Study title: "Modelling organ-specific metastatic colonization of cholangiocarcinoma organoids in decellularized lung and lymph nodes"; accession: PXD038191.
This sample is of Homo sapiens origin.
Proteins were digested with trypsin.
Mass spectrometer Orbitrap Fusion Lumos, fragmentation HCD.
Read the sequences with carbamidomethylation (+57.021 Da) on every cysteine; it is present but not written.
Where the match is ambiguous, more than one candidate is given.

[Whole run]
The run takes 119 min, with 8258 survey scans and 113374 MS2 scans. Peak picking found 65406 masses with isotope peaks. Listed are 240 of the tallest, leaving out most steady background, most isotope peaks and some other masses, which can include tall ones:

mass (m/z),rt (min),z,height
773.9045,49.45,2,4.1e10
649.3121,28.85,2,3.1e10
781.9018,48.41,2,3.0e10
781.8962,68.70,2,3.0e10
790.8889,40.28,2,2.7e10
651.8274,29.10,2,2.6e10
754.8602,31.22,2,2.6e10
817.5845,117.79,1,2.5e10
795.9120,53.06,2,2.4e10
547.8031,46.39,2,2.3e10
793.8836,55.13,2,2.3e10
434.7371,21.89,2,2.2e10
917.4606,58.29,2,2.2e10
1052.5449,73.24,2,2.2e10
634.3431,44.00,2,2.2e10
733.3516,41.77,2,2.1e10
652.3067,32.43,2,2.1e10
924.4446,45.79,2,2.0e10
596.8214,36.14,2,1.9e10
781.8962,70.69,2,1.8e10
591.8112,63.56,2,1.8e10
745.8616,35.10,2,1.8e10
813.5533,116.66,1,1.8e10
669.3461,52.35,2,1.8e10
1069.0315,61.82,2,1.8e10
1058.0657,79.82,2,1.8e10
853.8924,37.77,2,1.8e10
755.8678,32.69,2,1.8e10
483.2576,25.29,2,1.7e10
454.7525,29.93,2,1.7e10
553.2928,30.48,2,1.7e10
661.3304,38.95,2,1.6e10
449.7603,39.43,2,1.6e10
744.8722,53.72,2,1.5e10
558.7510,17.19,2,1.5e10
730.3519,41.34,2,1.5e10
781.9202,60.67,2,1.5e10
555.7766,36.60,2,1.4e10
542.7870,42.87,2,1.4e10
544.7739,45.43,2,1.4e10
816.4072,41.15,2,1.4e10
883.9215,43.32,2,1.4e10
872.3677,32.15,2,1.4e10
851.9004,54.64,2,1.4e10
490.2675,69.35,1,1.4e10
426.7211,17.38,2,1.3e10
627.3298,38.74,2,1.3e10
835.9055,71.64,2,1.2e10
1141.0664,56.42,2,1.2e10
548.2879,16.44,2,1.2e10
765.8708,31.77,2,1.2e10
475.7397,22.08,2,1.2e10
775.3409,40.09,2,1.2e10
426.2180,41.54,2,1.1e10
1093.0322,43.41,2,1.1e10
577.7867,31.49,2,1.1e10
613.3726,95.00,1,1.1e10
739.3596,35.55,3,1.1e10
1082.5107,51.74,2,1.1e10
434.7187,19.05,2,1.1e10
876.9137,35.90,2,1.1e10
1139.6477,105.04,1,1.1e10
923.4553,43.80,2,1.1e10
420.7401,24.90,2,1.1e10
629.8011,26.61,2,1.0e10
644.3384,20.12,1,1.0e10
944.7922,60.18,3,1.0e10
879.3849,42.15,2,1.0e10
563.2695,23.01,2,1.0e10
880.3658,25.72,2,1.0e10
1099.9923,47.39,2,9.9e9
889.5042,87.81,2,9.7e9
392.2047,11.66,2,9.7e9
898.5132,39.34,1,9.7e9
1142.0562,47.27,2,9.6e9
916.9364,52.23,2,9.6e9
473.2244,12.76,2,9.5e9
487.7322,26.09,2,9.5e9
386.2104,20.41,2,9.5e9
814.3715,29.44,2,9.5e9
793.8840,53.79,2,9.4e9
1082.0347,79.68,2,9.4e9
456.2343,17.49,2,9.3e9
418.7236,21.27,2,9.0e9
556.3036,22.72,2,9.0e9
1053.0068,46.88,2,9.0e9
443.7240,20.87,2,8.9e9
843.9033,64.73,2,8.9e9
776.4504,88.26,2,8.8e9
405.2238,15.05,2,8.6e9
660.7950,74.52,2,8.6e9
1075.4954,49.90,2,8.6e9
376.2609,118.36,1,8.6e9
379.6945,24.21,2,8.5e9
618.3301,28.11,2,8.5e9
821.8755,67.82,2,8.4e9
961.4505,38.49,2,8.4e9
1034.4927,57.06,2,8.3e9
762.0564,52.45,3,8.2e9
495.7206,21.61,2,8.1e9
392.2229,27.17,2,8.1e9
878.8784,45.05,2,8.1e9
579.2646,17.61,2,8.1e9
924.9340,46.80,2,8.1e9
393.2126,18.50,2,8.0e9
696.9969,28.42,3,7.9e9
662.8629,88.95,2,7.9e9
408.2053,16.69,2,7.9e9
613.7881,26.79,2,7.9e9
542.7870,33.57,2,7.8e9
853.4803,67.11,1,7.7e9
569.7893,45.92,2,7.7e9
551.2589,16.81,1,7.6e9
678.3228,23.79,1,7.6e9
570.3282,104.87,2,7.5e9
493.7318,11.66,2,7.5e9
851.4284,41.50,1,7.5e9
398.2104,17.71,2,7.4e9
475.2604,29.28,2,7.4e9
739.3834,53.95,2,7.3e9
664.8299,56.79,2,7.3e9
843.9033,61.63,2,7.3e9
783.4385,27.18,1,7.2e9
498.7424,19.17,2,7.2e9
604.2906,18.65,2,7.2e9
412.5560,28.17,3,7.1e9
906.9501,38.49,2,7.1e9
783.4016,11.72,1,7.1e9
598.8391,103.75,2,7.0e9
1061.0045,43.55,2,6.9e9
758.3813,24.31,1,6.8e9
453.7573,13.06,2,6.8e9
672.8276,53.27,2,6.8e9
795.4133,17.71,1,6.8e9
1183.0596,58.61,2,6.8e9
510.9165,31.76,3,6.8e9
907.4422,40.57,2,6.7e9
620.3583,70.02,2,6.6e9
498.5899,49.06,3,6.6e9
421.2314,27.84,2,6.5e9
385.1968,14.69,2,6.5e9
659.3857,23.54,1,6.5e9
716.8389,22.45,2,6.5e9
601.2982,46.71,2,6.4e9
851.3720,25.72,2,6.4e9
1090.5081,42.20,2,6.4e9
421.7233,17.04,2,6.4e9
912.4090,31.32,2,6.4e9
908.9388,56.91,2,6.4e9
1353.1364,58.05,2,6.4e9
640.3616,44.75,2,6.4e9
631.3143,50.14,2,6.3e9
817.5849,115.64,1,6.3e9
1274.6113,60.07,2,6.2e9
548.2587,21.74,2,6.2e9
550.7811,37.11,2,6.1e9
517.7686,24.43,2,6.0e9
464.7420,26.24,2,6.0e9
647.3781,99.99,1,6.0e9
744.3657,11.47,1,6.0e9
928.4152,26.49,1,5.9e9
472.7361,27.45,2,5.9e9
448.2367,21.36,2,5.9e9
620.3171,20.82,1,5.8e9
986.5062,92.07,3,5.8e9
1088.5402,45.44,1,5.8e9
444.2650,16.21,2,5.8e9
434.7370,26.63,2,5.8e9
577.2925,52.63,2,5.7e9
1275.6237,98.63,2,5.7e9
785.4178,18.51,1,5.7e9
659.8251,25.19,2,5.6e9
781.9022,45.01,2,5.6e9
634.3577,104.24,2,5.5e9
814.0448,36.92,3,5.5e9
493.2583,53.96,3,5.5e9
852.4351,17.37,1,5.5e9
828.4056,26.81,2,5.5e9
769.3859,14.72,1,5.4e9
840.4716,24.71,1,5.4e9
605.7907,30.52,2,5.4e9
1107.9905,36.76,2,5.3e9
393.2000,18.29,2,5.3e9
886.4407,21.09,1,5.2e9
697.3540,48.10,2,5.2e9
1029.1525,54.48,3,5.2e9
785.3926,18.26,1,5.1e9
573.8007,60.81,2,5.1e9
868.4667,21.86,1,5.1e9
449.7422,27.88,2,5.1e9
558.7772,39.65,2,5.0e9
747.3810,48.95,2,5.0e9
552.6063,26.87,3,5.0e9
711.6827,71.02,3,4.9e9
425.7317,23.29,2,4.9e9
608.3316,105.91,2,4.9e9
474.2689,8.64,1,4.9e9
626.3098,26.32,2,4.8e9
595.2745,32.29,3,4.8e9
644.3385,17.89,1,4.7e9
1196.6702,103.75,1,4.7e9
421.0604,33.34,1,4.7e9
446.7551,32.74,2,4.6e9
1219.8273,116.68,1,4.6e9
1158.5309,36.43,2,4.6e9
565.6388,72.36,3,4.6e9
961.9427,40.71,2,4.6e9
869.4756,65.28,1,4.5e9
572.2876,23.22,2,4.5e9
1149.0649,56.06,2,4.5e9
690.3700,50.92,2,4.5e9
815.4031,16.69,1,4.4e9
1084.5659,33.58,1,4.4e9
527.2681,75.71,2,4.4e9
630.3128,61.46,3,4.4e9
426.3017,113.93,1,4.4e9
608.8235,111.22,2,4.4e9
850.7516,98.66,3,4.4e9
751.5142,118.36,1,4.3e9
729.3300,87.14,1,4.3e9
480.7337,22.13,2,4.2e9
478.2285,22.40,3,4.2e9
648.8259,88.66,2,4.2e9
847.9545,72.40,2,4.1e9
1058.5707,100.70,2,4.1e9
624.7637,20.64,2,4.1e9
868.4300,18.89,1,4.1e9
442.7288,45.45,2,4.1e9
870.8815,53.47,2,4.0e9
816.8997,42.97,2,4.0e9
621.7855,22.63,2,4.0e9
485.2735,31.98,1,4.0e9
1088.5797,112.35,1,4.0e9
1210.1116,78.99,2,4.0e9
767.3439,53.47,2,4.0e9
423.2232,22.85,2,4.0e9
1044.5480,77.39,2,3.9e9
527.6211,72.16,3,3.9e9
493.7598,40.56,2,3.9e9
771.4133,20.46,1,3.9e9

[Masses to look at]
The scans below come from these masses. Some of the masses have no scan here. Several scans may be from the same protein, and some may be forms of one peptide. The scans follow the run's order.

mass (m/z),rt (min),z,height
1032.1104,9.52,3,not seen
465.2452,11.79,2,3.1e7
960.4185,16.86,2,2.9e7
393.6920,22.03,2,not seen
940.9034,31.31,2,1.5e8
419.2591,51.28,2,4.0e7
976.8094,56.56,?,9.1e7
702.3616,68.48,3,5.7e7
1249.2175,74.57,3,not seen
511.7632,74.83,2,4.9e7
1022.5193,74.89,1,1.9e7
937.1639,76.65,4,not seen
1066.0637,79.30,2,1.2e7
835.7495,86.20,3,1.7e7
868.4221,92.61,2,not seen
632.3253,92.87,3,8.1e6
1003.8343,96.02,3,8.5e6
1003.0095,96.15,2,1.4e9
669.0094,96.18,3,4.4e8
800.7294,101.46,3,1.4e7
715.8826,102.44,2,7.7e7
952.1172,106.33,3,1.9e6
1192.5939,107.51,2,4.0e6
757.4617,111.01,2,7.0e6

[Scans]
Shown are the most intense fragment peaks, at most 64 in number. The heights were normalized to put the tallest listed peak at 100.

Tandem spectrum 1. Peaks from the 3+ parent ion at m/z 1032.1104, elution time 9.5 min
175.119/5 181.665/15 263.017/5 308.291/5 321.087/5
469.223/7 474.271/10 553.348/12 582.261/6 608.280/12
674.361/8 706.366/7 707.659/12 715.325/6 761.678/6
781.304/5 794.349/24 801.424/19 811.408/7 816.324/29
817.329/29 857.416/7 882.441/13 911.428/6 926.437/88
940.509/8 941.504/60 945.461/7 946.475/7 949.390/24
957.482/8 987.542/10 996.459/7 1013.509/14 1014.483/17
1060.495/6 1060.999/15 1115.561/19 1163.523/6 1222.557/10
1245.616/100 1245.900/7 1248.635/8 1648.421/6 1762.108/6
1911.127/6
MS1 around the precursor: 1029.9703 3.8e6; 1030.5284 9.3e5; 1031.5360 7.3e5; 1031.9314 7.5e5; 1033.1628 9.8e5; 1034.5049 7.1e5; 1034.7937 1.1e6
Candidates: unknown

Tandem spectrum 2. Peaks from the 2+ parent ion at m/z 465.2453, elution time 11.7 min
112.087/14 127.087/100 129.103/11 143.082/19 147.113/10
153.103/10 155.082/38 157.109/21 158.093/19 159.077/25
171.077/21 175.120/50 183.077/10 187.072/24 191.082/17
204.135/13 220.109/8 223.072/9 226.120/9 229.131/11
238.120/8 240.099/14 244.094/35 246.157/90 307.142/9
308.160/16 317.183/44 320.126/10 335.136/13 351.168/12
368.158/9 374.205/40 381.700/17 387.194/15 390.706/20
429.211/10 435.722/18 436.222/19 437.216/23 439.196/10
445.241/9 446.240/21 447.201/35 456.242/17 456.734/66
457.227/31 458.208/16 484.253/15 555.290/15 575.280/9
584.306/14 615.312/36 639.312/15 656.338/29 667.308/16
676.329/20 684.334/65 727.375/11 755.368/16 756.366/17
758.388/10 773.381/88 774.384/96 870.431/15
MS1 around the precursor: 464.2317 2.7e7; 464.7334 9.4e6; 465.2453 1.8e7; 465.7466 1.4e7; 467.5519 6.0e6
Candidates:
1. RPTEAEAR	0.99
What each peak is: 175.120 -> y_1+, 246.157 -> y_2+, 446.240 -> y_4+, 575.280 -> y_5+, 676.329 -> y_6+, 773.381 -> y_7+, 387.194 -> y_7++, 484.253 -> b_4+, 555.290 -> b_5+, 684.334 -> b_6+, 755.368 -> b_7+, 157.109 -> y_1-H2O+, 158.093 -> y_1-NH3+, 229.131 -> y_2-NH3+, 429.211 -> y_4-NH3+, 667.308 -> b_6-NH3+, 656.338 -> a_6+, 727.375 -> a_7+, 456.242 -> parent-H2O++, 456.734 -> parent-NH3++, 112.087 -> Imm-R-NH3

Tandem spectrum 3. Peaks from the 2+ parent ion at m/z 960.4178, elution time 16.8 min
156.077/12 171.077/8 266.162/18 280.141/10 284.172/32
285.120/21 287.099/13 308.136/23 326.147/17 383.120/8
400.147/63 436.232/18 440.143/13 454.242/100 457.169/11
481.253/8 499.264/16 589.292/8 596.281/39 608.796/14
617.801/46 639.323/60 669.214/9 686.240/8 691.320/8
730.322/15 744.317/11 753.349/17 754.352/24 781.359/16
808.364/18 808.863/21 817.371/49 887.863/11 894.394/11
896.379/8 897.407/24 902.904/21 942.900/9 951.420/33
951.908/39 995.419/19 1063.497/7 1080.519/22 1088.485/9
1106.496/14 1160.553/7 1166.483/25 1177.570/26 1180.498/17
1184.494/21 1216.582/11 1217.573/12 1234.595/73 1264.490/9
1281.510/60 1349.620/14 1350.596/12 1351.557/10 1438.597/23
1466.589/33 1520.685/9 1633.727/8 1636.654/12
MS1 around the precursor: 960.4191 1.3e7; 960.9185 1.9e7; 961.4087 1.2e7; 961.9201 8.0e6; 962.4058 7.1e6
Candidates:
1. DGNP(ox)GNDGPP(ox)GRDGQP(ox)GHK	0.75
What each peak is: 284.172 -> y_2+, 454.242 -> y_4+, 639.323 -> y_6+, 754.352 -> y_7+, 1080.519 -> y_10+, 1177.570 -> y_11+, 589.292 -> y_11++, 1234.595 -> y_12+, 617.801 -> y_12++, 1349.620 -> y_13+, 1520.685 -> y_15+, 1633.727 -> y_16+, 817.371 -> y_16++, 902.904 -> y_18++, 287.099 -> b_3+, 400.147 -> b_4+, 457.169 -> b_5+, 686.240 -> b_7+, 1166.483 -> b_12+, 1281.510 -> b_13+, 1466.589 -> b_15+, 1636.654 -> b_17+, 266.162 -> y_2-H2O+, 436.232 -> y_4-H2O+, 1063.497 -> y_10-NH3+, 1160.553 -> y_11-NH3+, 1216.582 -> y_12-H2O+, 1217.573 -> y_12-NH3+, 608.796 -> y_12-H2O++, 808.364 -> y_16-H2O++, 808.863 -> y_16-NH3++, 894.394 -> y_18-NH3++, 383.120 -> b_4-NH3+, 440.143 -> b_5-NH3+, 669.214 -> b_7-NH3+, 1264.490 -> b_13-NH3+, 1438.597 -> a_15+, 951.420 -> parent-H2O++, 951.908 -> parent-NH3++, 171.077 -> internal P(ox)G, 285.120 -> internal GNP(ox), 308.136 -> internal P(ox)GH, 596.281 -> internal PP(ox)GRDG

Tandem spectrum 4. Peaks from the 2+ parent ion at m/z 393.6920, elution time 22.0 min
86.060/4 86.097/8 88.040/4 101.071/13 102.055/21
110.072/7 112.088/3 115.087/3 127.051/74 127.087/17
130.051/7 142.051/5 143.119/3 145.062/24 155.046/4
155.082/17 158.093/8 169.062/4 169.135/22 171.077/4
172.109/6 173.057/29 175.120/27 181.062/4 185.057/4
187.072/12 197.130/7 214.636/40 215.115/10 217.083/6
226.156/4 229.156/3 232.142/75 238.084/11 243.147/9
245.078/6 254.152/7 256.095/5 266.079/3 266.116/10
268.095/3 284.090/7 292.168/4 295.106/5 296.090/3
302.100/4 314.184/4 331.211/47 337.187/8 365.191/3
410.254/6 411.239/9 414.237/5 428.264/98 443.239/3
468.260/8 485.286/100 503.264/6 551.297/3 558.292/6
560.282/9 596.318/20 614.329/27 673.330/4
Candidates:
1. GDQ(deam)GPVGR	0.99
What each peak is: 175.120 -> y_1+, 232.142 -> y_2+, 331.211 -> y_3+, 428.264 -> y_4+, 214.636 -> y_4++, 485.286 -> y_5+, 243.147 -> y_5++, 614.329 -> y_6+, 173.057 -> b_2+, 302.100 -> b_3+, 158.093 -> y_1-NH3+, 215.115 -> y_2-NH3+, 314.184 -> y_3-NH3+, 410.254 -> y_4-H2O+, 411.239 -> y_4-NH3+, 468.260 -> y_5-NH3+, 155.046 -> b_2-H2O+, 284.090 -> b_3-H2O+, 145.062 -> a_2+, 127.087 -> internal GP-CO, 155.082 -> internal GP, 169.135 -> internal PV-CO, 187.072 -> internal Q(deam)G, 197.130 -> internal PV, 217.083 -> internal DQ(deam)-CO, 245.078 -> internal DQ(deam), 254.152 -> internal GPV, 88.040 -> Imm-D, 112.088 -> Imm-R-NH3

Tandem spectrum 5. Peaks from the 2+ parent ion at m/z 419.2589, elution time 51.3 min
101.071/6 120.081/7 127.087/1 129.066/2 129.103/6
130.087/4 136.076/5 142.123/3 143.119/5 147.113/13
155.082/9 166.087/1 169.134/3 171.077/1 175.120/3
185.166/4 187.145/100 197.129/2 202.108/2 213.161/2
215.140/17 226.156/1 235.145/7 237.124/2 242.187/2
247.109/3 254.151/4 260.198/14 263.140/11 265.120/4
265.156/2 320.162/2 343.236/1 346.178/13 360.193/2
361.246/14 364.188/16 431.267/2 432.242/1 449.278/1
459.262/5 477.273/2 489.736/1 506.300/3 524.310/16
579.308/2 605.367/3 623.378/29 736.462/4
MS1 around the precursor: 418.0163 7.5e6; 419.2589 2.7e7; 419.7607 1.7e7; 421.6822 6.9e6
Candidates:
1. TIYVTLK	0.95
What each peak is: 147.113 -> y_1+, 260.198 -> y_2+, 361.246 -> y_3+, 623.378 -> y_5+, 736.462 -> y_6+, 215.140 -> b_2+, 477.273 -> b_4+, 129.103 -> y_1-H2O+, 130.087 -> y_1-NH3+, 242.187 -> y_2-H2O+, 343.236 -> y_3-H2O+, 605.367 -> y_5-H2O+, 197.129 -> b_2-H2O+, 360.193 -> b_3-H2O+, 459.262 -> b_4-H2O+, 187.145 -> a_2+, 449.278 -> a_4+, 235.145 -> internal YV-CO, 263.140 -> internal YV, 346.178 -> internal YVT-H2O, 364.188 -> internal YVT, 136.076 -> Imm-Y

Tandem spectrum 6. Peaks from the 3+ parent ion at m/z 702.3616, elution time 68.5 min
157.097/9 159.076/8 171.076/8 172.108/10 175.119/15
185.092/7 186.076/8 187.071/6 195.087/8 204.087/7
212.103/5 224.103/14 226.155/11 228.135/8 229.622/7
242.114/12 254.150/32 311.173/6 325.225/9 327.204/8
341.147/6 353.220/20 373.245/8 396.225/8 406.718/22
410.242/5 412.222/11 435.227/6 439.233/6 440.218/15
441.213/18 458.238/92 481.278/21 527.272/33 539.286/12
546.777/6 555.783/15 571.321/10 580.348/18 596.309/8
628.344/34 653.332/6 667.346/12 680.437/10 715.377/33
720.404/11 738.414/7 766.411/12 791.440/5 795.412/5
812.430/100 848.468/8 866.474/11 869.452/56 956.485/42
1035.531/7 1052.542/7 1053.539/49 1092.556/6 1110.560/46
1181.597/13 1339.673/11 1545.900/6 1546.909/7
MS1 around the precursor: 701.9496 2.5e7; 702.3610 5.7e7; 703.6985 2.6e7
Candidates:
1. GEPGVVGAVGTAGPSGPSGLPGER	0.99
What each peak is: 175.119 -> y_1+, 458.238 -> y_4+, 229.622 -> y_4++, 571.321 -> y_5+, 628.344 -> y_6+, 715.377 -> y_7+, 812.430 -> y_8+, 406.718 -> y_8++, 869.452 -> y_9+, 435.227 -> y_9++, 956.485 -> y_10+, 1053.539 -> y_11+, 527.272 -> y_11++, 1110.560 -> y_12+, 555.783 -> y_12++, 1181.597 -> y_13+, 1339.673 -> y_15+, 187.071 -> b_2+, 341.147 -> b_4+, 440.218 -> b_5+, 539.286 -> b_6+, 596.309 -> b_7+, 667.346 -> b_8+, 766.411 -> b_9+, 1052.542 -> b_13+, 441.213 -> y_4-NH3+, 1035.531 -> y_11-H2O+, 1092.556 -> y_12-H2O+, 546.777 -> y_12-H2O++, 159.076 -> a_2+, 412.222 -> a_5+, 738.414 -> a_9+, 157.097 -> internal GV, 185.092 -> internal PS, 224.103 -> internal GPS-H2O, 228.135 -> internal VGA, 242.114 -> internal GPS, 254.150 -> internal PGV, 327.204 -> internal VVGA, 353.220 -> internal PGVV, 410.242 -> internal PGVVG, 481.278 -> internal PGVVGA

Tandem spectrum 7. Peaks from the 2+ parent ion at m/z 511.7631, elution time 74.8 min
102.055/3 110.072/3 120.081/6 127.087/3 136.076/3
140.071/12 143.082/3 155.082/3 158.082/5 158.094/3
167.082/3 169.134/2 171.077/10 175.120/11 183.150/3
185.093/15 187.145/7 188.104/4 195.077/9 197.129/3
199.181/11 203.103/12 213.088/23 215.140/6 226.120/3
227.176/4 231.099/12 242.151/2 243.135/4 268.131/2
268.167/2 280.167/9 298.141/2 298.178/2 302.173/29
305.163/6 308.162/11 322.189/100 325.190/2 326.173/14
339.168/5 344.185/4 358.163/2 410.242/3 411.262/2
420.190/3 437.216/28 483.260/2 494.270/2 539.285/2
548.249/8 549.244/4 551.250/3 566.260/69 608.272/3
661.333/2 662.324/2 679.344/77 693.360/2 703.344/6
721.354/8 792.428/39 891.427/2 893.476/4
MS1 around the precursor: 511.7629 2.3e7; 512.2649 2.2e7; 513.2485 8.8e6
Candidates:
1. ETLLQ(deam)DFR	0.99
What each peak is: 175.120 -> y_1+, 322.189 -> y_2+, 437.216 -> y_3+, 566.260 -> y_4+, 679.344 -> y_5+, 792.428 -> y_6+, 893.476 -> y_7+, 231.099 -> b_2+, 344.185 -> b_3+, 158.094 -> y_1-NH3+, 305.163 -> y_2-NH3+, 420.190 -> y_3-NH3+, 548.249 -> y_4-H2O+, 661.333 -> y_5-H2O+, 662.324 -> y_5-NH3+, 213.088 -> b_2-H2O+, 326.173 -> b_3-H2O+, 102.055 -> a_1+, 203.103 -> a_2+, 187.145 -> internal TL-CO, 197.129 -> internal TL-H2O, 199.181 -> internal LL-CO, 215.140 -> internal TL, 227.176 -> internal LL, 243.135 -> internal LQ(deam), 358.163 -> internal LQ(deam)D, 120.081 -> Imm-F

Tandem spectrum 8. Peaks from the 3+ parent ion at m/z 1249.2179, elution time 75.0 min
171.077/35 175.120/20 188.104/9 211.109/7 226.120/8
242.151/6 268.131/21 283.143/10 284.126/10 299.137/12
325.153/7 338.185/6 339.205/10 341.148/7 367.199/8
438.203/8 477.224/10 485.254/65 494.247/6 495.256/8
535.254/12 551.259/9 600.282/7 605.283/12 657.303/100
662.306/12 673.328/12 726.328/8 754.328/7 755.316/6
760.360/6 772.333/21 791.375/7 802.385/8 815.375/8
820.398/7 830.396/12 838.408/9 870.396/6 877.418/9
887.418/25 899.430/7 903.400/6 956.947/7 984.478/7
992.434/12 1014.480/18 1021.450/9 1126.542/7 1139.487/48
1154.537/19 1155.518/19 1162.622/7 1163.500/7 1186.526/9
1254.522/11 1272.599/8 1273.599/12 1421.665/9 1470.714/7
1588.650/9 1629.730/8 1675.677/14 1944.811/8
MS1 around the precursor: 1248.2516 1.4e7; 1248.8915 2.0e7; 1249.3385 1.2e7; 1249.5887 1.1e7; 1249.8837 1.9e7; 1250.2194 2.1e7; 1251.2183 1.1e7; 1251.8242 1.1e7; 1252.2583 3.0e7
Candidates:
1. GPQGHQGPAGPP(ox)GPP(ox)GP(ox)P(ox)GPP(ox)GVSGGGYDFGYDGDFYR	0.65
What each peak is: 175.120 -> y_1+, 338.185 -> y_2+, 485.254 -> y_3+, 600.282 -> y_4+, 657.303 -> y_5+, 772.333 -> y_6+, 1139.487 -> y_9+, 1254.522 -> y_10+, 1588.650 -> y_14+, 1675.677 -> y_15+, 1944.811 -> y_18+, 1021.450 -> y_19++, 283.143 -> b_3+, 477.224 -> b_5+, 605.283 -> b_6+, 662.306 -> b_7+, 830.396 -> b_9+, 887.418 -> b_10+, 984.478 -> b_11+, 1154.537 -> b_13+, 1421.665 -> b_16+, 754.328 -> y_6-H2O+, 870.396 -> b_10-NH3+, 815.375 -> b_18-H2O++, 1126.542 -> a_13+, 171.077 -> internal P(ox)G, 211.109 -> internal PP(ox), 226.120 -> internal PQ, 268.131 -> internal GPP(ox), 284.126 -> internal P(ox)GP(ox), 325.153 -> internal GPP(ox)G, 341.148 -> internal GP(ox)P(ox)G, 367.199 -> internal PP(ox)GV, 438.203 -> internal P(ox)GPP(ox)G, 535.254 -> internal PP(ox)GPP(ox)G

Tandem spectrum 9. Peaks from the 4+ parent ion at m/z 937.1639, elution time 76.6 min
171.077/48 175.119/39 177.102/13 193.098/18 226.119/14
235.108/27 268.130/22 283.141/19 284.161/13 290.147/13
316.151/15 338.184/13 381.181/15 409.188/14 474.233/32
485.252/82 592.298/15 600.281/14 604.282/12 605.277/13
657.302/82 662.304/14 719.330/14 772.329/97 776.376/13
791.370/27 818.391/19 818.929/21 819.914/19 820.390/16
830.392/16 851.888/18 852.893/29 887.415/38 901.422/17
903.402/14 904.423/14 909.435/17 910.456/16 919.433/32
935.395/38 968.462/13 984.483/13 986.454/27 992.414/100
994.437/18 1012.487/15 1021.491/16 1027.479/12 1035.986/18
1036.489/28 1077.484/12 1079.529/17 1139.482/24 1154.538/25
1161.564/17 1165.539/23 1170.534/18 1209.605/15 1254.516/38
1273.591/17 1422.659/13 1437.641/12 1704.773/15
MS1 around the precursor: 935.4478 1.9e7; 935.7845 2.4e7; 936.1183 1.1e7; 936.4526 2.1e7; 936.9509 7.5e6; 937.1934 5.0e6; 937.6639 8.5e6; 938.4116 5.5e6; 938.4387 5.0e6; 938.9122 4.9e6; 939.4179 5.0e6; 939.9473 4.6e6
Candidates:
1. GPQGHQGPAGPP(ox)GP(ox)P(ox)GPP(ox)GPP(ox)GVSGGGYDFGYDGDFYR	0.65
What each peak is: 175.119 -> y_1+, 338.184 -> y_2+, 485.252 -> y_3+, 600.281 -> y_4+, 657.302 -> y_5+, 772.329 -> y_6+, 935.395 -> y_7+, 992.414 -> y_8+, 1139.482 -> y_9+, 1254.516 -> y_10+, 283.141 -> b_3+, 605.277 -> b_6+, 662.304 -> b_7+, 830.392 -> b_9+, 887.415 -> b_10+, 1154.538 -> b_13+, 1437.641 -> b_16+, 719.330 -> b_16++, 1704.773 -> b_19+, 852.893 -> b_19++, 901.422 -> b_20++, 986.454 -> b_22++, 1035.986 -> b_23++, 1027.479 -> b_23-NH3++, 171.077 -> internal P(ox)G, 226.119 -> internal PQ, 268.130 -> internal GPP(ox), 381.181 -> internal PP(ox)GP(ox), 1036.489 -> b_23++ isotope

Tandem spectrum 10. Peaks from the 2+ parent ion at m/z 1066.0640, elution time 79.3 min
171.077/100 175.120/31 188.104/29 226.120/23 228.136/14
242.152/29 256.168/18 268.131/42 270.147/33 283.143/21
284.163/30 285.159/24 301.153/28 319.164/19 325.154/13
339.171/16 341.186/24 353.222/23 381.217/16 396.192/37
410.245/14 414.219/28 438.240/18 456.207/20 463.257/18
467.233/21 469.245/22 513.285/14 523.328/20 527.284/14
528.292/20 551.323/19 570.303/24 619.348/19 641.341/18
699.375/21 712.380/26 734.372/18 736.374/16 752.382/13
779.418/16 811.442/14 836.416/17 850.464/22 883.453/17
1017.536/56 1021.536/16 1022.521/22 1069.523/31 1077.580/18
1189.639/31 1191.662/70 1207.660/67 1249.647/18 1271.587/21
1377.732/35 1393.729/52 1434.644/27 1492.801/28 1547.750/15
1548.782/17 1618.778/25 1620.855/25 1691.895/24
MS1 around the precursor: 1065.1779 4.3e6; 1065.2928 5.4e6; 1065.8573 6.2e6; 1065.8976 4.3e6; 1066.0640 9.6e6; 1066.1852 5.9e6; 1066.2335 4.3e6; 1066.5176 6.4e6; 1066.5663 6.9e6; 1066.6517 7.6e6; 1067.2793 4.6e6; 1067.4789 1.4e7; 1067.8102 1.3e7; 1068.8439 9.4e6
Candidates: no reliable match

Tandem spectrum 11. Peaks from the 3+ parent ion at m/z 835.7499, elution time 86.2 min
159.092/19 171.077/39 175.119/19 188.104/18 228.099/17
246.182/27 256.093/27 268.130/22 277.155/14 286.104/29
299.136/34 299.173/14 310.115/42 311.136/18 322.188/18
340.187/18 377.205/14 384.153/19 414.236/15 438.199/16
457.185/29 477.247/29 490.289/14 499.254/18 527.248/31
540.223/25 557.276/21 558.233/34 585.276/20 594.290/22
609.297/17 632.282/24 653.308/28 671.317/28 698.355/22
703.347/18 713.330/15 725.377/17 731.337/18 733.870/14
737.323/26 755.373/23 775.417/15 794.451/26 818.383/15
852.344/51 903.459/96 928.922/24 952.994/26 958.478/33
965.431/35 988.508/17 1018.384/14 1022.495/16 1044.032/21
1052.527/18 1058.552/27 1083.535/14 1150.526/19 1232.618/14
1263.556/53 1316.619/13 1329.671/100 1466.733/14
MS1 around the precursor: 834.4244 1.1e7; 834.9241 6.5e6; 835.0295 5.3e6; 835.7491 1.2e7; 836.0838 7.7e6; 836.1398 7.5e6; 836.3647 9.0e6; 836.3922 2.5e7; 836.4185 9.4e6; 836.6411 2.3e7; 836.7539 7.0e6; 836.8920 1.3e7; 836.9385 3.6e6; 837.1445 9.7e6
Candidates:
1. DGTQQAVPLEHPSSPWGLN(deam)LTEK	0.95
What each peak is: 377.205 -> y_3+, 490.289 -> y_4+, 775.417 -> y_7+, 1058.552 -> y_9+, 1232.618 -> y_11+, 1329.671 -> y_12+, 1466.733 -> y_13+, 733.870 -> y_13++, 903.459 -> y_16++, 952.994 -> y_17++, 988.508 -> y_18++, 1044.032 -> y_19-NH3++, 256.093 -> b_3-H2O+, 384.153 -> b_4-H2O+, 299.173 -> internal QAV, 340.187 -> internal PLE, 477.247 -> internal PLEH, 159.092 -> Imm-W

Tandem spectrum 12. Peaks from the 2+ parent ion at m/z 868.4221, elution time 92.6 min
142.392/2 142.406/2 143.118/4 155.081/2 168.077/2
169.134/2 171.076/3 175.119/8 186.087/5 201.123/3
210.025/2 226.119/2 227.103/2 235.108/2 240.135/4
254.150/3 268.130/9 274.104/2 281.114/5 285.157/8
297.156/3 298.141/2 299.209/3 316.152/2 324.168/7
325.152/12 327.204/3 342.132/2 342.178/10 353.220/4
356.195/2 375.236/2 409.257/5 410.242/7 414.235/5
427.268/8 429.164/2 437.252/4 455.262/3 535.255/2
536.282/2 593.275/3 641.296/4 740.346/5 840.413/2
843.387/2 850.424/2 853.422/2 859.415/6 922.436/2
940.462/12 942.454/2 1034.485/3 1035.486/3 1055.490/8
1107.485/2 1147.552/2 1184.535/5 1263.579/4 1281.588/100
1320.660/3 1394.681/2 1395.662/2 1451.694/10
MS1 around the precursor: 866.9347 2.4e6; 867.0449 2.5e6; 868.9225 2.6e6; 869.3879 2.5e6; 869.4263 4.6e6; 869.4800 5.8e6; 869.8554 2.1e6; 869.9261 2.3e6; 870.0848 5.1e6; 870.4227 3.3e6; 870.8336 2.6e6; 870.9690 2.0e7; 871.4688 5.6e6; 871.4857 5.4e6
Candidates:
1. QGVGIPEDSIFTMADR	0.99
What each peak is: 175.119 -> y_1+, 593.275 -> y_5+, 740.346 -> y_6+, 853.422 -> y_7+, 940.462 -> y_8+, 1055.490 -> y_9+, 1184.535 -> y_10+, 1281.588 -> y_11+, 641.296 -> y_11++, 1394.681 -> y_12+, 1451.694 -> y_13+, 186.087 -> b_2+, 285.157 -> b_3+, 342.178 -> b_4+, 455.262 -> b_5+, 1263.579 -> y_11-H2O+, 168.077 -> b_2-H2O+, 268.130 -> b_3-NH3+, 324.168 -> b_4-H2O+, 325.152 -> b_4-NH3+, 437.252 -> b_5-H2O+, 427.268 -> a_5+, 859.415 -> parent-H2O++, 201.123 -> internal SI, 227.103 -> internal PE, 298.141 -> internal DSI-H2O, 316.152 -> internal DSI, 327.204 -> internal GVGI, 342.132 -> internal PED, 429.164 -> internal PEDS

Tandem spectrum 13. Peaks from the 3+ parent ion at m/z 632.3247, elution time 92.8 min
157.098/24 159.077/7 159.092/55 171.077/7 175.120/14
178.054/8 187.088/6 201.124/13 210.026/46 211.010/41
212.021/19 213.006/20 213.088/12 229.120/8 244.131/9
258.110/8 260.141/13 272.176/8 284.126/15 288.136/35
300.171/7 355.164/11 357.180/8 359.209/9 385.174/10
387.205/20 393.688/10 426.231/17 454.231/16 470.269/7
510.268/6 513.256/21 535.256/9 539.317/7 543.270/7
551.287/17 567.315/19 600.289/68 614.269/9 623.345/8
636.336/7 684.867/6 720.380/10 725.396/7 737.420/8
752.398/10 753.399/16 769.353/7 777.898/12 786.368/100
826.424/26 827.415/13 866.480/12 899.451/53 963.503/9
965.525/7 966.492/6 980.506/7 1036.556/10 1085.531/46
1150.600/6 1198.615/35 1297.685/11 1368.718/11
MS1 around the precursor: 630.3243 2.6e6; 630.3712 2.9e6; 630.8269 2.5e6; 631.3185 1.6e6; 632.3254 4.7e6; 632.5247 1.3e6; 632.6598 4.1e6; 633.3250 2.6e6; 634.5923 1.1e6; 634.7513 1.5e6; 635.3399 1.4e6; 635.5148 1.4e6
Candidates:
1. VGSPN(deam)AAVLWLWSSHNR	0.99
What each peak is: 175.120 -> y_1+, 513.256 -> y_4+, 600.289 -> y_5+, 786.368 -> y_6+, 393.688 -> y_6++, 899.451 -> y_7+, 1085.531 -> y_8+, 543.270 -> y_8++, 1198.615 -> y_9+, 1297.685 -> y_10+, 1368.718 -> y_11+, 684.867 -> y_11++, 720.380 -> y_12++, 777.898 -> y_13++, 826.424 -> y_14++, 551.287 -> y_14+++, 157.098 -> b_2+, 244.131 -> b_3+, 385.174 -> y_6-NH3++, 213.088 -> internal PN(deam), 258.110 -> internal N(deam)AA, 272.176 -> internal LW-CO, 284.126 -> internal PN(deam)A, 300.171 -> internal LW, 355.164 -> internal PN(deam)AA, 357.180 -> internal N(deam)AAV, 387.205 -> internal LWS, 454.231 -> internal PN(deam)AAV, 567.315 -> internal PN(deam)AAVL, 159.092 -> Imm-W

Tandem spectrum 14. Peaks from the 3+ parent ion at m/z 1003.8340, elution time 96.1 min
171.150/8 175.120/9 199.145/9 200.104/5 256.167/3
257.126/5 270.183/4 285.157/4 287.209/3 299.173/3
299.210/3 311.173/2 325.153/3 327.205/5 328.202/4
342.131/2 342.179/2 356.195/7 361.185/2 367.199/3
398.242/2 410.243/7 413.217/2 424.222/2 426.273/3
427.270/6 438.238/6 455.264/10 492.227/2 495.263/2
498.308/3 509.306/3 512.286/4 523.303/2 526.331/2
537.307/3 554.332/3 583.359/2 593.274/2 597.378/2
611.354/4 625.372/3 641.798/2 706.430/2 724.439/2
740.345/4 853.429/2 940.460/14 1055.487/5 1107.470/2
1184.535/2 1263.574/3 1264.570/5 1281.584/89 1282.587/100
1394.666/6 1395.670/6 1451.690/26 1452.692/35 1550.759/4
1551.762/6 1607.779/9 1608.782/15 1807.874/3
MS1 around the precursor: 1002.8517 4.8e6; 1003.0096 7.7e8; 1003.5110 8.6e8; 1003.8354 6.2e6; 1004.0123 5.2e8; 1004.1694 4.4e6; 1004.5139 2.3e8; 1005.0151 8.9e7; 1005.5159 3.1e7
Against scan 12, the neutral mass is about 1273.65 Da heavier. The peaks in common include that scan's y_6+, y_7+, y_8+, y_9+, y_10+, y_11+, y_12+ and y_13+.
Candidates:
1. ETLLQ(deam)DFRVVAQ(deam)GVGIPEDSIFTMADR	0.60
2. ETLLQDFRVVAQ(deam)GVGIPEDSIFTMADR picked at isotope +1	0.15
3. ETLLQ(deam)DFRVVAQGVGIPEDSIFTMADR picked at isotope +1	0.05
A deamidated peptide is hard to tell from a heavier isotope of the unmodified one.
What each peak is for the first candidate: 175.120 -> y_1+, 361.185 -> y_3+, 492.227 -> y_4+, 593.274 -> y_5+, 740.345 -> y_6+, 853.429 -> y_7+, 940.460 -> y_8+, 1055.487 -> y_9+, 1184.535 -> y_10+, 1281.584 -> y_11+, 1394.666 -> y_12+, 1451.690 -> y_13+, 1550.759 -> y_14+, 1607.779 -> y_15+, 1807.874 -> y_17+, 1263.574 -> y_11-H2O+, 270.183 -> internal VVA, 327.205 -> internal GVGI, 342.131 -> internal PED, 1282.587 -> y_11+ isotope, 1395.670 -> y_12+ isotope, 1452.692 -> y_13+ isotope, 1551.762 -> y_14+ isotope, 1608.782 -> y_15+ isotope

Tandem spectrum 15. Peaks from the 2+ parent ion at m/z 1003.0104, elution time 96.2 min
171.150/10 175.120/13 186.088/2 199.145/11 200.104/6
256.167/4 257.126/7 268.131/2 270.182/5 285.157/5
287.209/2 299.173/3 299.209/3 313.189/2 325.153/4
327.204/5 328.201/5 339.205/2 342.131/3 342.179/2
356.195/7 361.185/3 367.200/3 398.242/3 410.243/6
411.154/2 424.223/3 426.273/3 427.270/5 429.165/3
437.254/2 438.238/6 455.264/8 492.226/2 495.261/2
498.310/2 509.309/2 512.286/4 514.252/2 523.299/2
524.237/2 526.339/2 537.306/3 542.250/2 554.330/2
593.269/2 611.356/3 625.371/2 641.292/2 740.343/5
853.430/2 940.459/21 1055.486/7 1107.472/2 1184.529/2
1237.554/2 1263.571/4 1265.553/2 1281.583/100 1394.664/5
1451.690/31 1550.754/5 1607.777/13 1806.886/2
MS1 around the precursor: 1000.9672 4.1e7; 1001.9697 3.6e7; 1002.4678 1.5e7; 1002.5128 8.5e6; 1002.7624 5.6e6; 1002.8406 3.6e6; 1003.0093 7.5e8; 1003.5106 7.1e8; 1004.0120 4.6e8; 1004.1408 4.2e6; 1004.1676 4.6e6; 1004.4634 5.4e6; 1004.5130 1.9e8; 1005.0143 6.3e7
Against scan 12, this peptide measures about 269.18 Da heavier. Shared peaks include that scan's y_7+, y_8+, y_9+, y_10+, y_11+, y_11++, y_12+ and y_13+. Moved by the same mass: scan 12's b_2+ to 455.264 (b_5+ here), b_3+ to 554.330 (b_6+ here), b_4+ to 611.356 (b_7+ here).
Candidates:
1. VVAQGVGIPEDSIFTMADR	0.99
What each peak is: 175.120 -> y_1+, 361.185 -> y_3+, 492.226 -> y_4+, 593.269 -> y_5+, 740.343 -> y_6+, 853.430 -> y_7+, 940.459 -> y_8+, 1055.486 -> y_9+, 1184.529 -> y_10+, 1281.583 -> y_11+, 641.292 -> y_11++, 1394.664 -> y_12+, 1451.690 -> y_13+, 1550.754 -> y_14+, 1607.777 -> y_15+, 1806.886 -> y_17+, 199.145 -> b_2+, 270.182 -> b_3+, 398.242 -> b_4+, 455.264 -> b_5+, 554.330 -> b_6+, 611.356 -> b_7+, 1263.571 -> y_11-H2O+, 437.254 -> b_5-H2O+, 438.238 -> b_5-NH3+, 537.306 -> b_6-NH3+, 171.150 -> a_2+, 427.270 -> a_5+, 526.339 -> a_6+, 186.088 -> internal QG, 200.104 -> internal AQ, 257.126 -> internal AQG, 285.157 -> internal QGV, 299.173 -> internal VAQ, 327.204 -> internal GVGI, 342.131 -> internal PED, 342.179 -> internal QGVG, 356.195 -> internal VAQG, 429.165 -> internal PEDS, 542.250 -> internal PEDSI

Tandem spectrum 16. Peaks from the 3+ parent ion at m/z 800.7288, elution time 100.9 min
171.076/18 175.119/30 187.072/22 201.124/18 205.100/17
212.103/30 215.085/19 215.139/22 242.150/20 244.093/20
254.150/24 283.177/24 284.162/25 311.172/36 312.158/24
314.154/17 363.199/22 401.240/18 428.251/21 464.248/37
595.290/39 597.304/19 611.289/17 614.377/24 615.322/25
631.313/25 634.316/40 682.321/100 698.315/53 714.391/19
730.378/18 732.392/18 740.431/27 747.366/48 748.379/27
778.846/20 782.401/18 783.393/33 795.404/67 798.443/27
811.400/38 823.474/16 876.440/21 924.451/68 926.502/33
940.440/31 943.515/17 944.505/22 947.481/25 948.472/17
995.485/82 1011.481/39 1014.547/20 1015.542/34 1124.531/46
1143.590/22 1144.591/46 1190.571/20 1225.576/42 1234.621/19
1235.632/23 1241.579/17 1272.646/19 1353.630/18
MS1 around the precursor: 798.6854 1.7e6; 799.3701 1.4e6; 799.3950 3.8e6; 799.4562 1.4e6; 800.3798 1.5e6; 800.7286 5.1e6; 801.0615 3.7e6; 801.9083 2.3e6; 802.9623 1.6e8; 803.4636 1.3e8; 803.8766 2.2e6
Candidates:
1. M(ox)TVSTLVLGEGATEAEISMTSTR	0.98
What each peak is: 175.119 -> y_1+, 363.199 -> y_3+, 464.248 -> y_4+, 595.290 -> y_5+, 682.321 -> y_6+, 795.404 -> y_7+, 924.451 -> y_8+, 995.485 -> y_9+, 1124.531 -> y_10+, 1225.576 -> y_11+, 1353.630 -> y_13+, 876.440 -> y_17++, 284.162 -> b_3-CH4SO+, 631.313 -> b_6-H2O+, 730.378 -> b_7-H2O+, 244.093 -> internal GEG, 401.240 -> internal VSTL

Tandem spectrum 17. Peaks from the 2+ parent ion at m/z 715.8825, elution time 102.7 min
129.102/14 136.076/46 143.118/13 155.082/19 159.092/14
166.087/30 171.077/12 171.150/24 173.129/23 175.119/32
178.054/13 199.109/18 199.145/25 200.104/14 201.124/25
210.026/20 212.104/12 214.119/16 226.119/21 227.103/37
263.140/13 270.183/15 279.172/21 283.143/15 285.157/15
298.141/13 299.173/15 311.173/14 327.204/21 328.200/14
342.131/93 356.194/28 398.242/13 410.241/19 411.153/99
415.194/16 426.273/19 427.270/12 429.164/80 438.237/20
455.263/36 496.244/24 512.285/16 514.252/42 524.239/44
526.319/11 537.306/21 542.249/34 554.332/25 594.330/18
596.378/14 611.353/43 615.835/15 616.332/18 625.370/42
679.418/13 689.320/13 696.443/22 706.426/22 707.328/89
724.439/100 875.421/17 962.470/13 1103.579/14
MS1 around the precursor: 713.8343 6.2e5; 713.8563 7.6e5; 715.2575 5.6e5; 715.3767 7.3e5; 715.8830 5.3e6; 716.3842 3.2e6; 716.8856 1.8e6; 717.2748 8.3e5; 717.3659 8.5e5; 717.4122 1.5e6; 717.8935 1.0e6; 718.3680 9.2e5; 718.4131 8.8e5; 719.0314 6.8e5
Compared with scan 15, this peptide measures about 574.26 Da lighter. Shared peaks include scan 15's b_2+, b_3+, b_4+, b_5+, b_6+ and b_7+. Moved by the same mass: that scan's y_6+ to 166.087 (y_1+ here), y_7+ to 279.172 (y_2+ here), y_11+ to 707.328 (y_6+ here).
Candidates:
1. VVAQGVGIPEDSIF	0.99
What each peak is: 166.087 -> y_1+, 279.172 -> y_2+, 707.328 -> y_6+, 199.145 -> b_2+, 270.183 -> b_3+, 398.242 -> b_4+, 455.263 -> b_5+, 554.332 -> b_6+, 611.353 -> b_7+, 724.439 -> b_8+, 689.320 -> y_6-H2O+, 438.237 -> b_5-NH3+, 537.306 -> b_6-NH3+, 594.330 -> b_7-NH3+, 706.426 -> b_8-H2O+, 171.150 -> a_2+, 427.270 -> a_5+, 696.443 -> a_8+, 214.119 -> internal GVG, 285.157 -> internal QGV, 299.173 -> internal VAQ, 327.204 -> internal GVGI, 342.131 -> internal PED, 356.194 -> internal VAQG, 429.164 -> internal PEDS, 542.249 -> internal PEDSI

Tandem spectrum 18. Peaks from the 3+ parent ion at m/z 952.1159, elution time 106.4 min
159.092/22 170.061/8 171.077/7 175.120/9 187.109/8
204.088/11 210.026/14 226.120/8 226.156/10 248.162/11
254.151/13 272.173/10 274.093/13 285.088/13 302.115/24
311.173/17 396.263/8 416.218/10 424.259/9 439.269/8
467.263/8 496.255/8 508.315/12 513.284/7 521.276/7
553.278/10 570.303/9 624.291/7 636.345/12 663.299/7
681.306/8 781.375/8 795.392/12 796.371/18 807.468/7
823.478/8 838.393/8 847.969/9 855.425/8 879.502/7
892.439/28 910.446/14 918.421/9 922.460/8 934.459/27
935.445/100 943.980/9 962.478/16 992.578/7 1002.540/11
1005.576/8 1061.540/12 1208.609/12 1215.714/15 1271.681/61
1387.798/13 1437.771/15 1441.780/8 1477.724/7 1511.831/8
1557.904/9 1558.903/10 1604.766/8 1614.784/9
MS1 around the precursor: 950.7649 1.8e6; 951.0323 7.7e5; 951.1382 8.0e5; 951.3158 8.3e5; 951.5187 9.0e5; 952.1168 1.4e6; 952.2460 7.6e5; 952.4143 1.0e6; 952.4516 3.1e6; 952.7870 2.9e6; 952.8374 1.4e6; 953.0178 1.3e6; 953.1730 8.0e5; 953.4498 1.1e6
Candidates:
1. WN(deam)ITM(ox)ESYVVHTNYDEYAIFLTK	0.60
What each peak is: 248.162 -> y_2+, 508.315 -> y_4+, 1477.724 -> y_12+, 1614.784 -> y_13+, 302.115 -> b_2+, 285.088 -> b_2-NH3+, 159.092 -> Imm-W

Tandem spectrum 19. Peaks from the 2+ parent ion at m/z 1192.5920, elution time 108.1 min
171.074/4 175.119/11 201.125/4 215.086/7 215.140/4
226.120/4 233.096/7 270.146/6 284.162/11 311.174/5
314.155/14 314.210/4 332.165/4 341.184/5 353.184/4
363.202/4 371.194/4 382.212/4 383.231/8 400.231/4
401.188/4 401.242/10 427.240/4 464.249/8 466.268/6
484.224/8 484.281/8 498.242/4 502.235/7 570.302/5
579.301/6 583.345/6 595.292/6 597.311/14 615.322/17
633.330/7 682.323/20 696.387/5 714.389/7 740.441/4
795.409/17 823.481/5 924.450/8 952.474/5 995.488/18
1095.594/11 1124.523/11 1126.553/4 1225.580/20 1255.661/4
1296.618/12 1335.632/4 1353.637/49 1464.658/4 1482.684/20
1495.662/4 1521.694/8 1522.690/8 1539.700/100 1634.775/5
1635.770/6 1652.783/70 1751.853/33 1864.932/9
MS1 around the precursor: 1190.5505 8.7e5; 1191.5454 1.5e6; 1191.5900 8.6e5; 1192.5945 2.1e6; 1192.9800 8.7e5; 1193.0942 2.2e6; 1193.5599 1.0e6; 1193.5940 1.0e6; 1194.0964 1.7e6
Compared with scan 16, the neutral mass is about 16.00 Da lighter. The peaks in common include scan 16's y_5+, y_6+, y_7+, y_8+, y_9+, y_10+, y_11+ and y_13+.
Candidates:
1. MTVSTLVLGEGATEAEISMTSTR	0.99
What each peak is: 175.119 -> y_1+, 363.202 -> y_3+, 464.249 -> y_4+, 595.292 -> y_5+, 682.323 -> y_6+, 795.409 -> y_7+, 924.450 -> y_8+, 995.488 -> y_9+, 1124.523 -> y_10+, 1225.580 -> y_11+, 1296.618 -> y_12+, 1353.637 -> y_13+, 1482.684 -> y_14+, 1539.700 -> y_15+, 1652.783 -> y_16+, 1751.853 -> y_17+, 1864.932 -> y_18+, 233.096 -> b_2+, 332.165 -> b_3+, 633.330 -> b_6+, 1335.632 -> y_13-H2O+, 1464.658 -> y_14-H2O+, 1521.694 -> y_15-H2O+, 1522.690 -> y_15-NH3+, 1634.775 -> y_16-H2O+, 1635.770 -> y_16-NH3+, 215.086 -> b_2-H2O+, 314.155 -> b_3-H2O+, 401.188 -> b_4-H2O+, 502.235 -> b_5-H2O+, 615.322 -> b_6-H2O+, 714.389 -> b_7-H2O+, 201.125 -> internal TV, 215.140 -> internal TL, 314.210 -> internal TLV, 401.242 -> internal VSTL

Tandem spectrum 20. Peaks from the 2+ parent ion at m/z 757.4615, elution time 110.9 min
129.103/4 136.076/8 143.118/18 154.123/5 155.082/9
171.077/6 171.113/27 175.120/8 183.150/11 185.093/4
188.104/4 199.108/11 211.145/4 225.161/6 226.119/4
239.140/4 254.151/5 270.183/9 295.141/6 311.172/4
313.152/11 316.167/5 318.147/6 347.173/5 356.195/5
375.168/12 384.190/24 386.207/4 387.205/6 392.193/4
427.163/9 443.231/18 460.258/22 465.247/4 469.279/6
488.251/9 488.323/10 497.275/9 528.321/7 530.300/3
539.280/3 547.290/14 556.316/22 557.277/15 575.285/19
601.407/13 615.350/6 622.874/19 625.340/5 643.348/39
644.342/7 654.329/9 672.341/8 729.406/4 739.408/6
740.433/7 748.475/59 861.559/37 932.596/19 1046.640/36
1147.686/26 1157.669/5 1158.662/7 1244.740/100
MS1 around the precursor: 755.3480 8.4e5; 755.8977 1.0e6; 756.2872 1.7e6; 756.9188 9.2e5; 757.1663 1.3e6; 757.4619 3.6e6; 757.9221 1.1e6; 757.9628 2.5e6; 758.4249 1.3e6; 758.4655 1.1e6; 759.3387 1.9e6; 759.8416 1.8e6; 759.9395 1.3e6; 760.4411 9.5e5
Candidates:
1. GLVPTNAIFITVLR	0.99
What each peak is: 175.120 -> y_1+, 488.323 -> y_4+, 601.407 -> y_5+, 748.475 -> y_6+, 861.559 -> y_7+, 932.596 -> y_8+, 1046.640 -> y_9+, 1147.686 -> y_10+, 1244.740 -> y_11+, 622.874 -> y_11++, 171.113 -> b_2+, 270.183 -> b_3+, 143.118 -> a_2+, 199.108 -> internal PT, 295.141 -> internal PTN-H2O, 313.152 -> internal PTN, 384.190 -> internal PTNA, 497.275 -> internal PTNAI, 644.342 -> internal PTNAIF

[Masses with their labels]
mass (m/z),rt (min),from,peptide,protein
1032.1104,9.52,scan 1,unknown,-
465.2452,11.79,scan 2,RPTEAEAR,LTBP2
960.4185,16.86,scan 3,DGNP(ox)GNDGPP(ox)GRDGQP(ox)GHK (uncertain),"COL1A2, if the peptide is right"
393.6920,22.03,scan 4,GDQ(deam)GPVGR,COL1A2
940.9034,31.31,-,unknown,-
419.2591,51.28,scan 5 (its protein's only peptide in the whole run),TIYVTLK,FAM111A (rests on one peptide)
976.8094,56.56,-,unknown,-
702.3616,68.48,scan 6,GEPGVVGAVGTAGPSGPSGLPGER,COL1A2
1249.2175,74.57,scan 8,GPQGHQGPAGPP(ox)GPP(ox)GP(ox)P(ox)GPP(ox)GVSGGGYDFGYDGDFYR (uncertain),"COL1A2, if the peptide is right"
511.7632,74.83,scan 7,ETLLQ(deam)DFR,AMBP
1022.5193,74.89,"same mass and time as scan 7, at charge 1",ETLLQ(deam)DFR,AMBP
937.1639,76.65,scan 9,GPQGHQGPAGPP(ox)GP(ox)P(ox)GPP(ox)GPP(ox)GVSGGGYDFGYDGDFYR (uncertain),"COL1A2, if the peptide is right"
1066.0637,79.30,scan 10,unknown,-
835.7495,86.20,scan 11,DGTQQAVPLEHPSSPWGLN(deam)LTEK,LTBP2
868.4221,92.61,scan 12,QGVGIPEDSIFTMADR,AMBP
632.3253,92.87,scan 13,VGSPN(deam)AAVLWLWSSHNR,QSOX1
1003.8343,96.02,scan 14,ETLLQ(deam)DFRVVAQ(deam)GVGIPEDSIFTMADR (uncertain),AMBP
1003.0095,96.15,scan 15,VVAQGVGIPEDSIFTMADR,AMBP
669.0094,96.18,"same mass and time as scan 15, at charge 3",VVAQGVGIPEDSIFTMADR,AMBP
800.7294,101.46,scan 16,M(ox)TVSTLVLGEGATEAEISMTSTR,AMBP
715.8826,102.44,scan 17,VVAQGVGIPEDSIF,AMBP
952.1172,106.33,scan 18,WN(deam)ITM(ox)ESYVVHTNYDEYAIFLTK (uncertain),"AMBP, if the peptide is right"
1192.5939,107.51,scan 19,MTVSTLVLGEGATEAEISMTSTR,AMBP
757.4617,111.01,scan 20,GLVPTNAIFITVLR,GAL3ST1

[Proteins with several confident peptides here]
- Scans 2 and 11: 2 peptides of Latent-transforming growth factor beta-binding protein 2 (LTBP2, Q14767). These scans cover residues 97-104 and 325-347 of its 1821 residues.
- Scans 4 and 6: 2 peptides of Collagen alpha-2(I) chain (COL1A2, P08123). These scans cover residues 622-645 and 823-830 of its 1366 residues. Scans 3, 8 and 9 may belong here too.
- Scans 7, 12, 14, 15, 16, 17 and 19: 6 peptides of Protein AMBP (AMBP, P02760). These scans cover residues 63-85 and 159-185 of its 352 residues. Scan 18 may belong here too.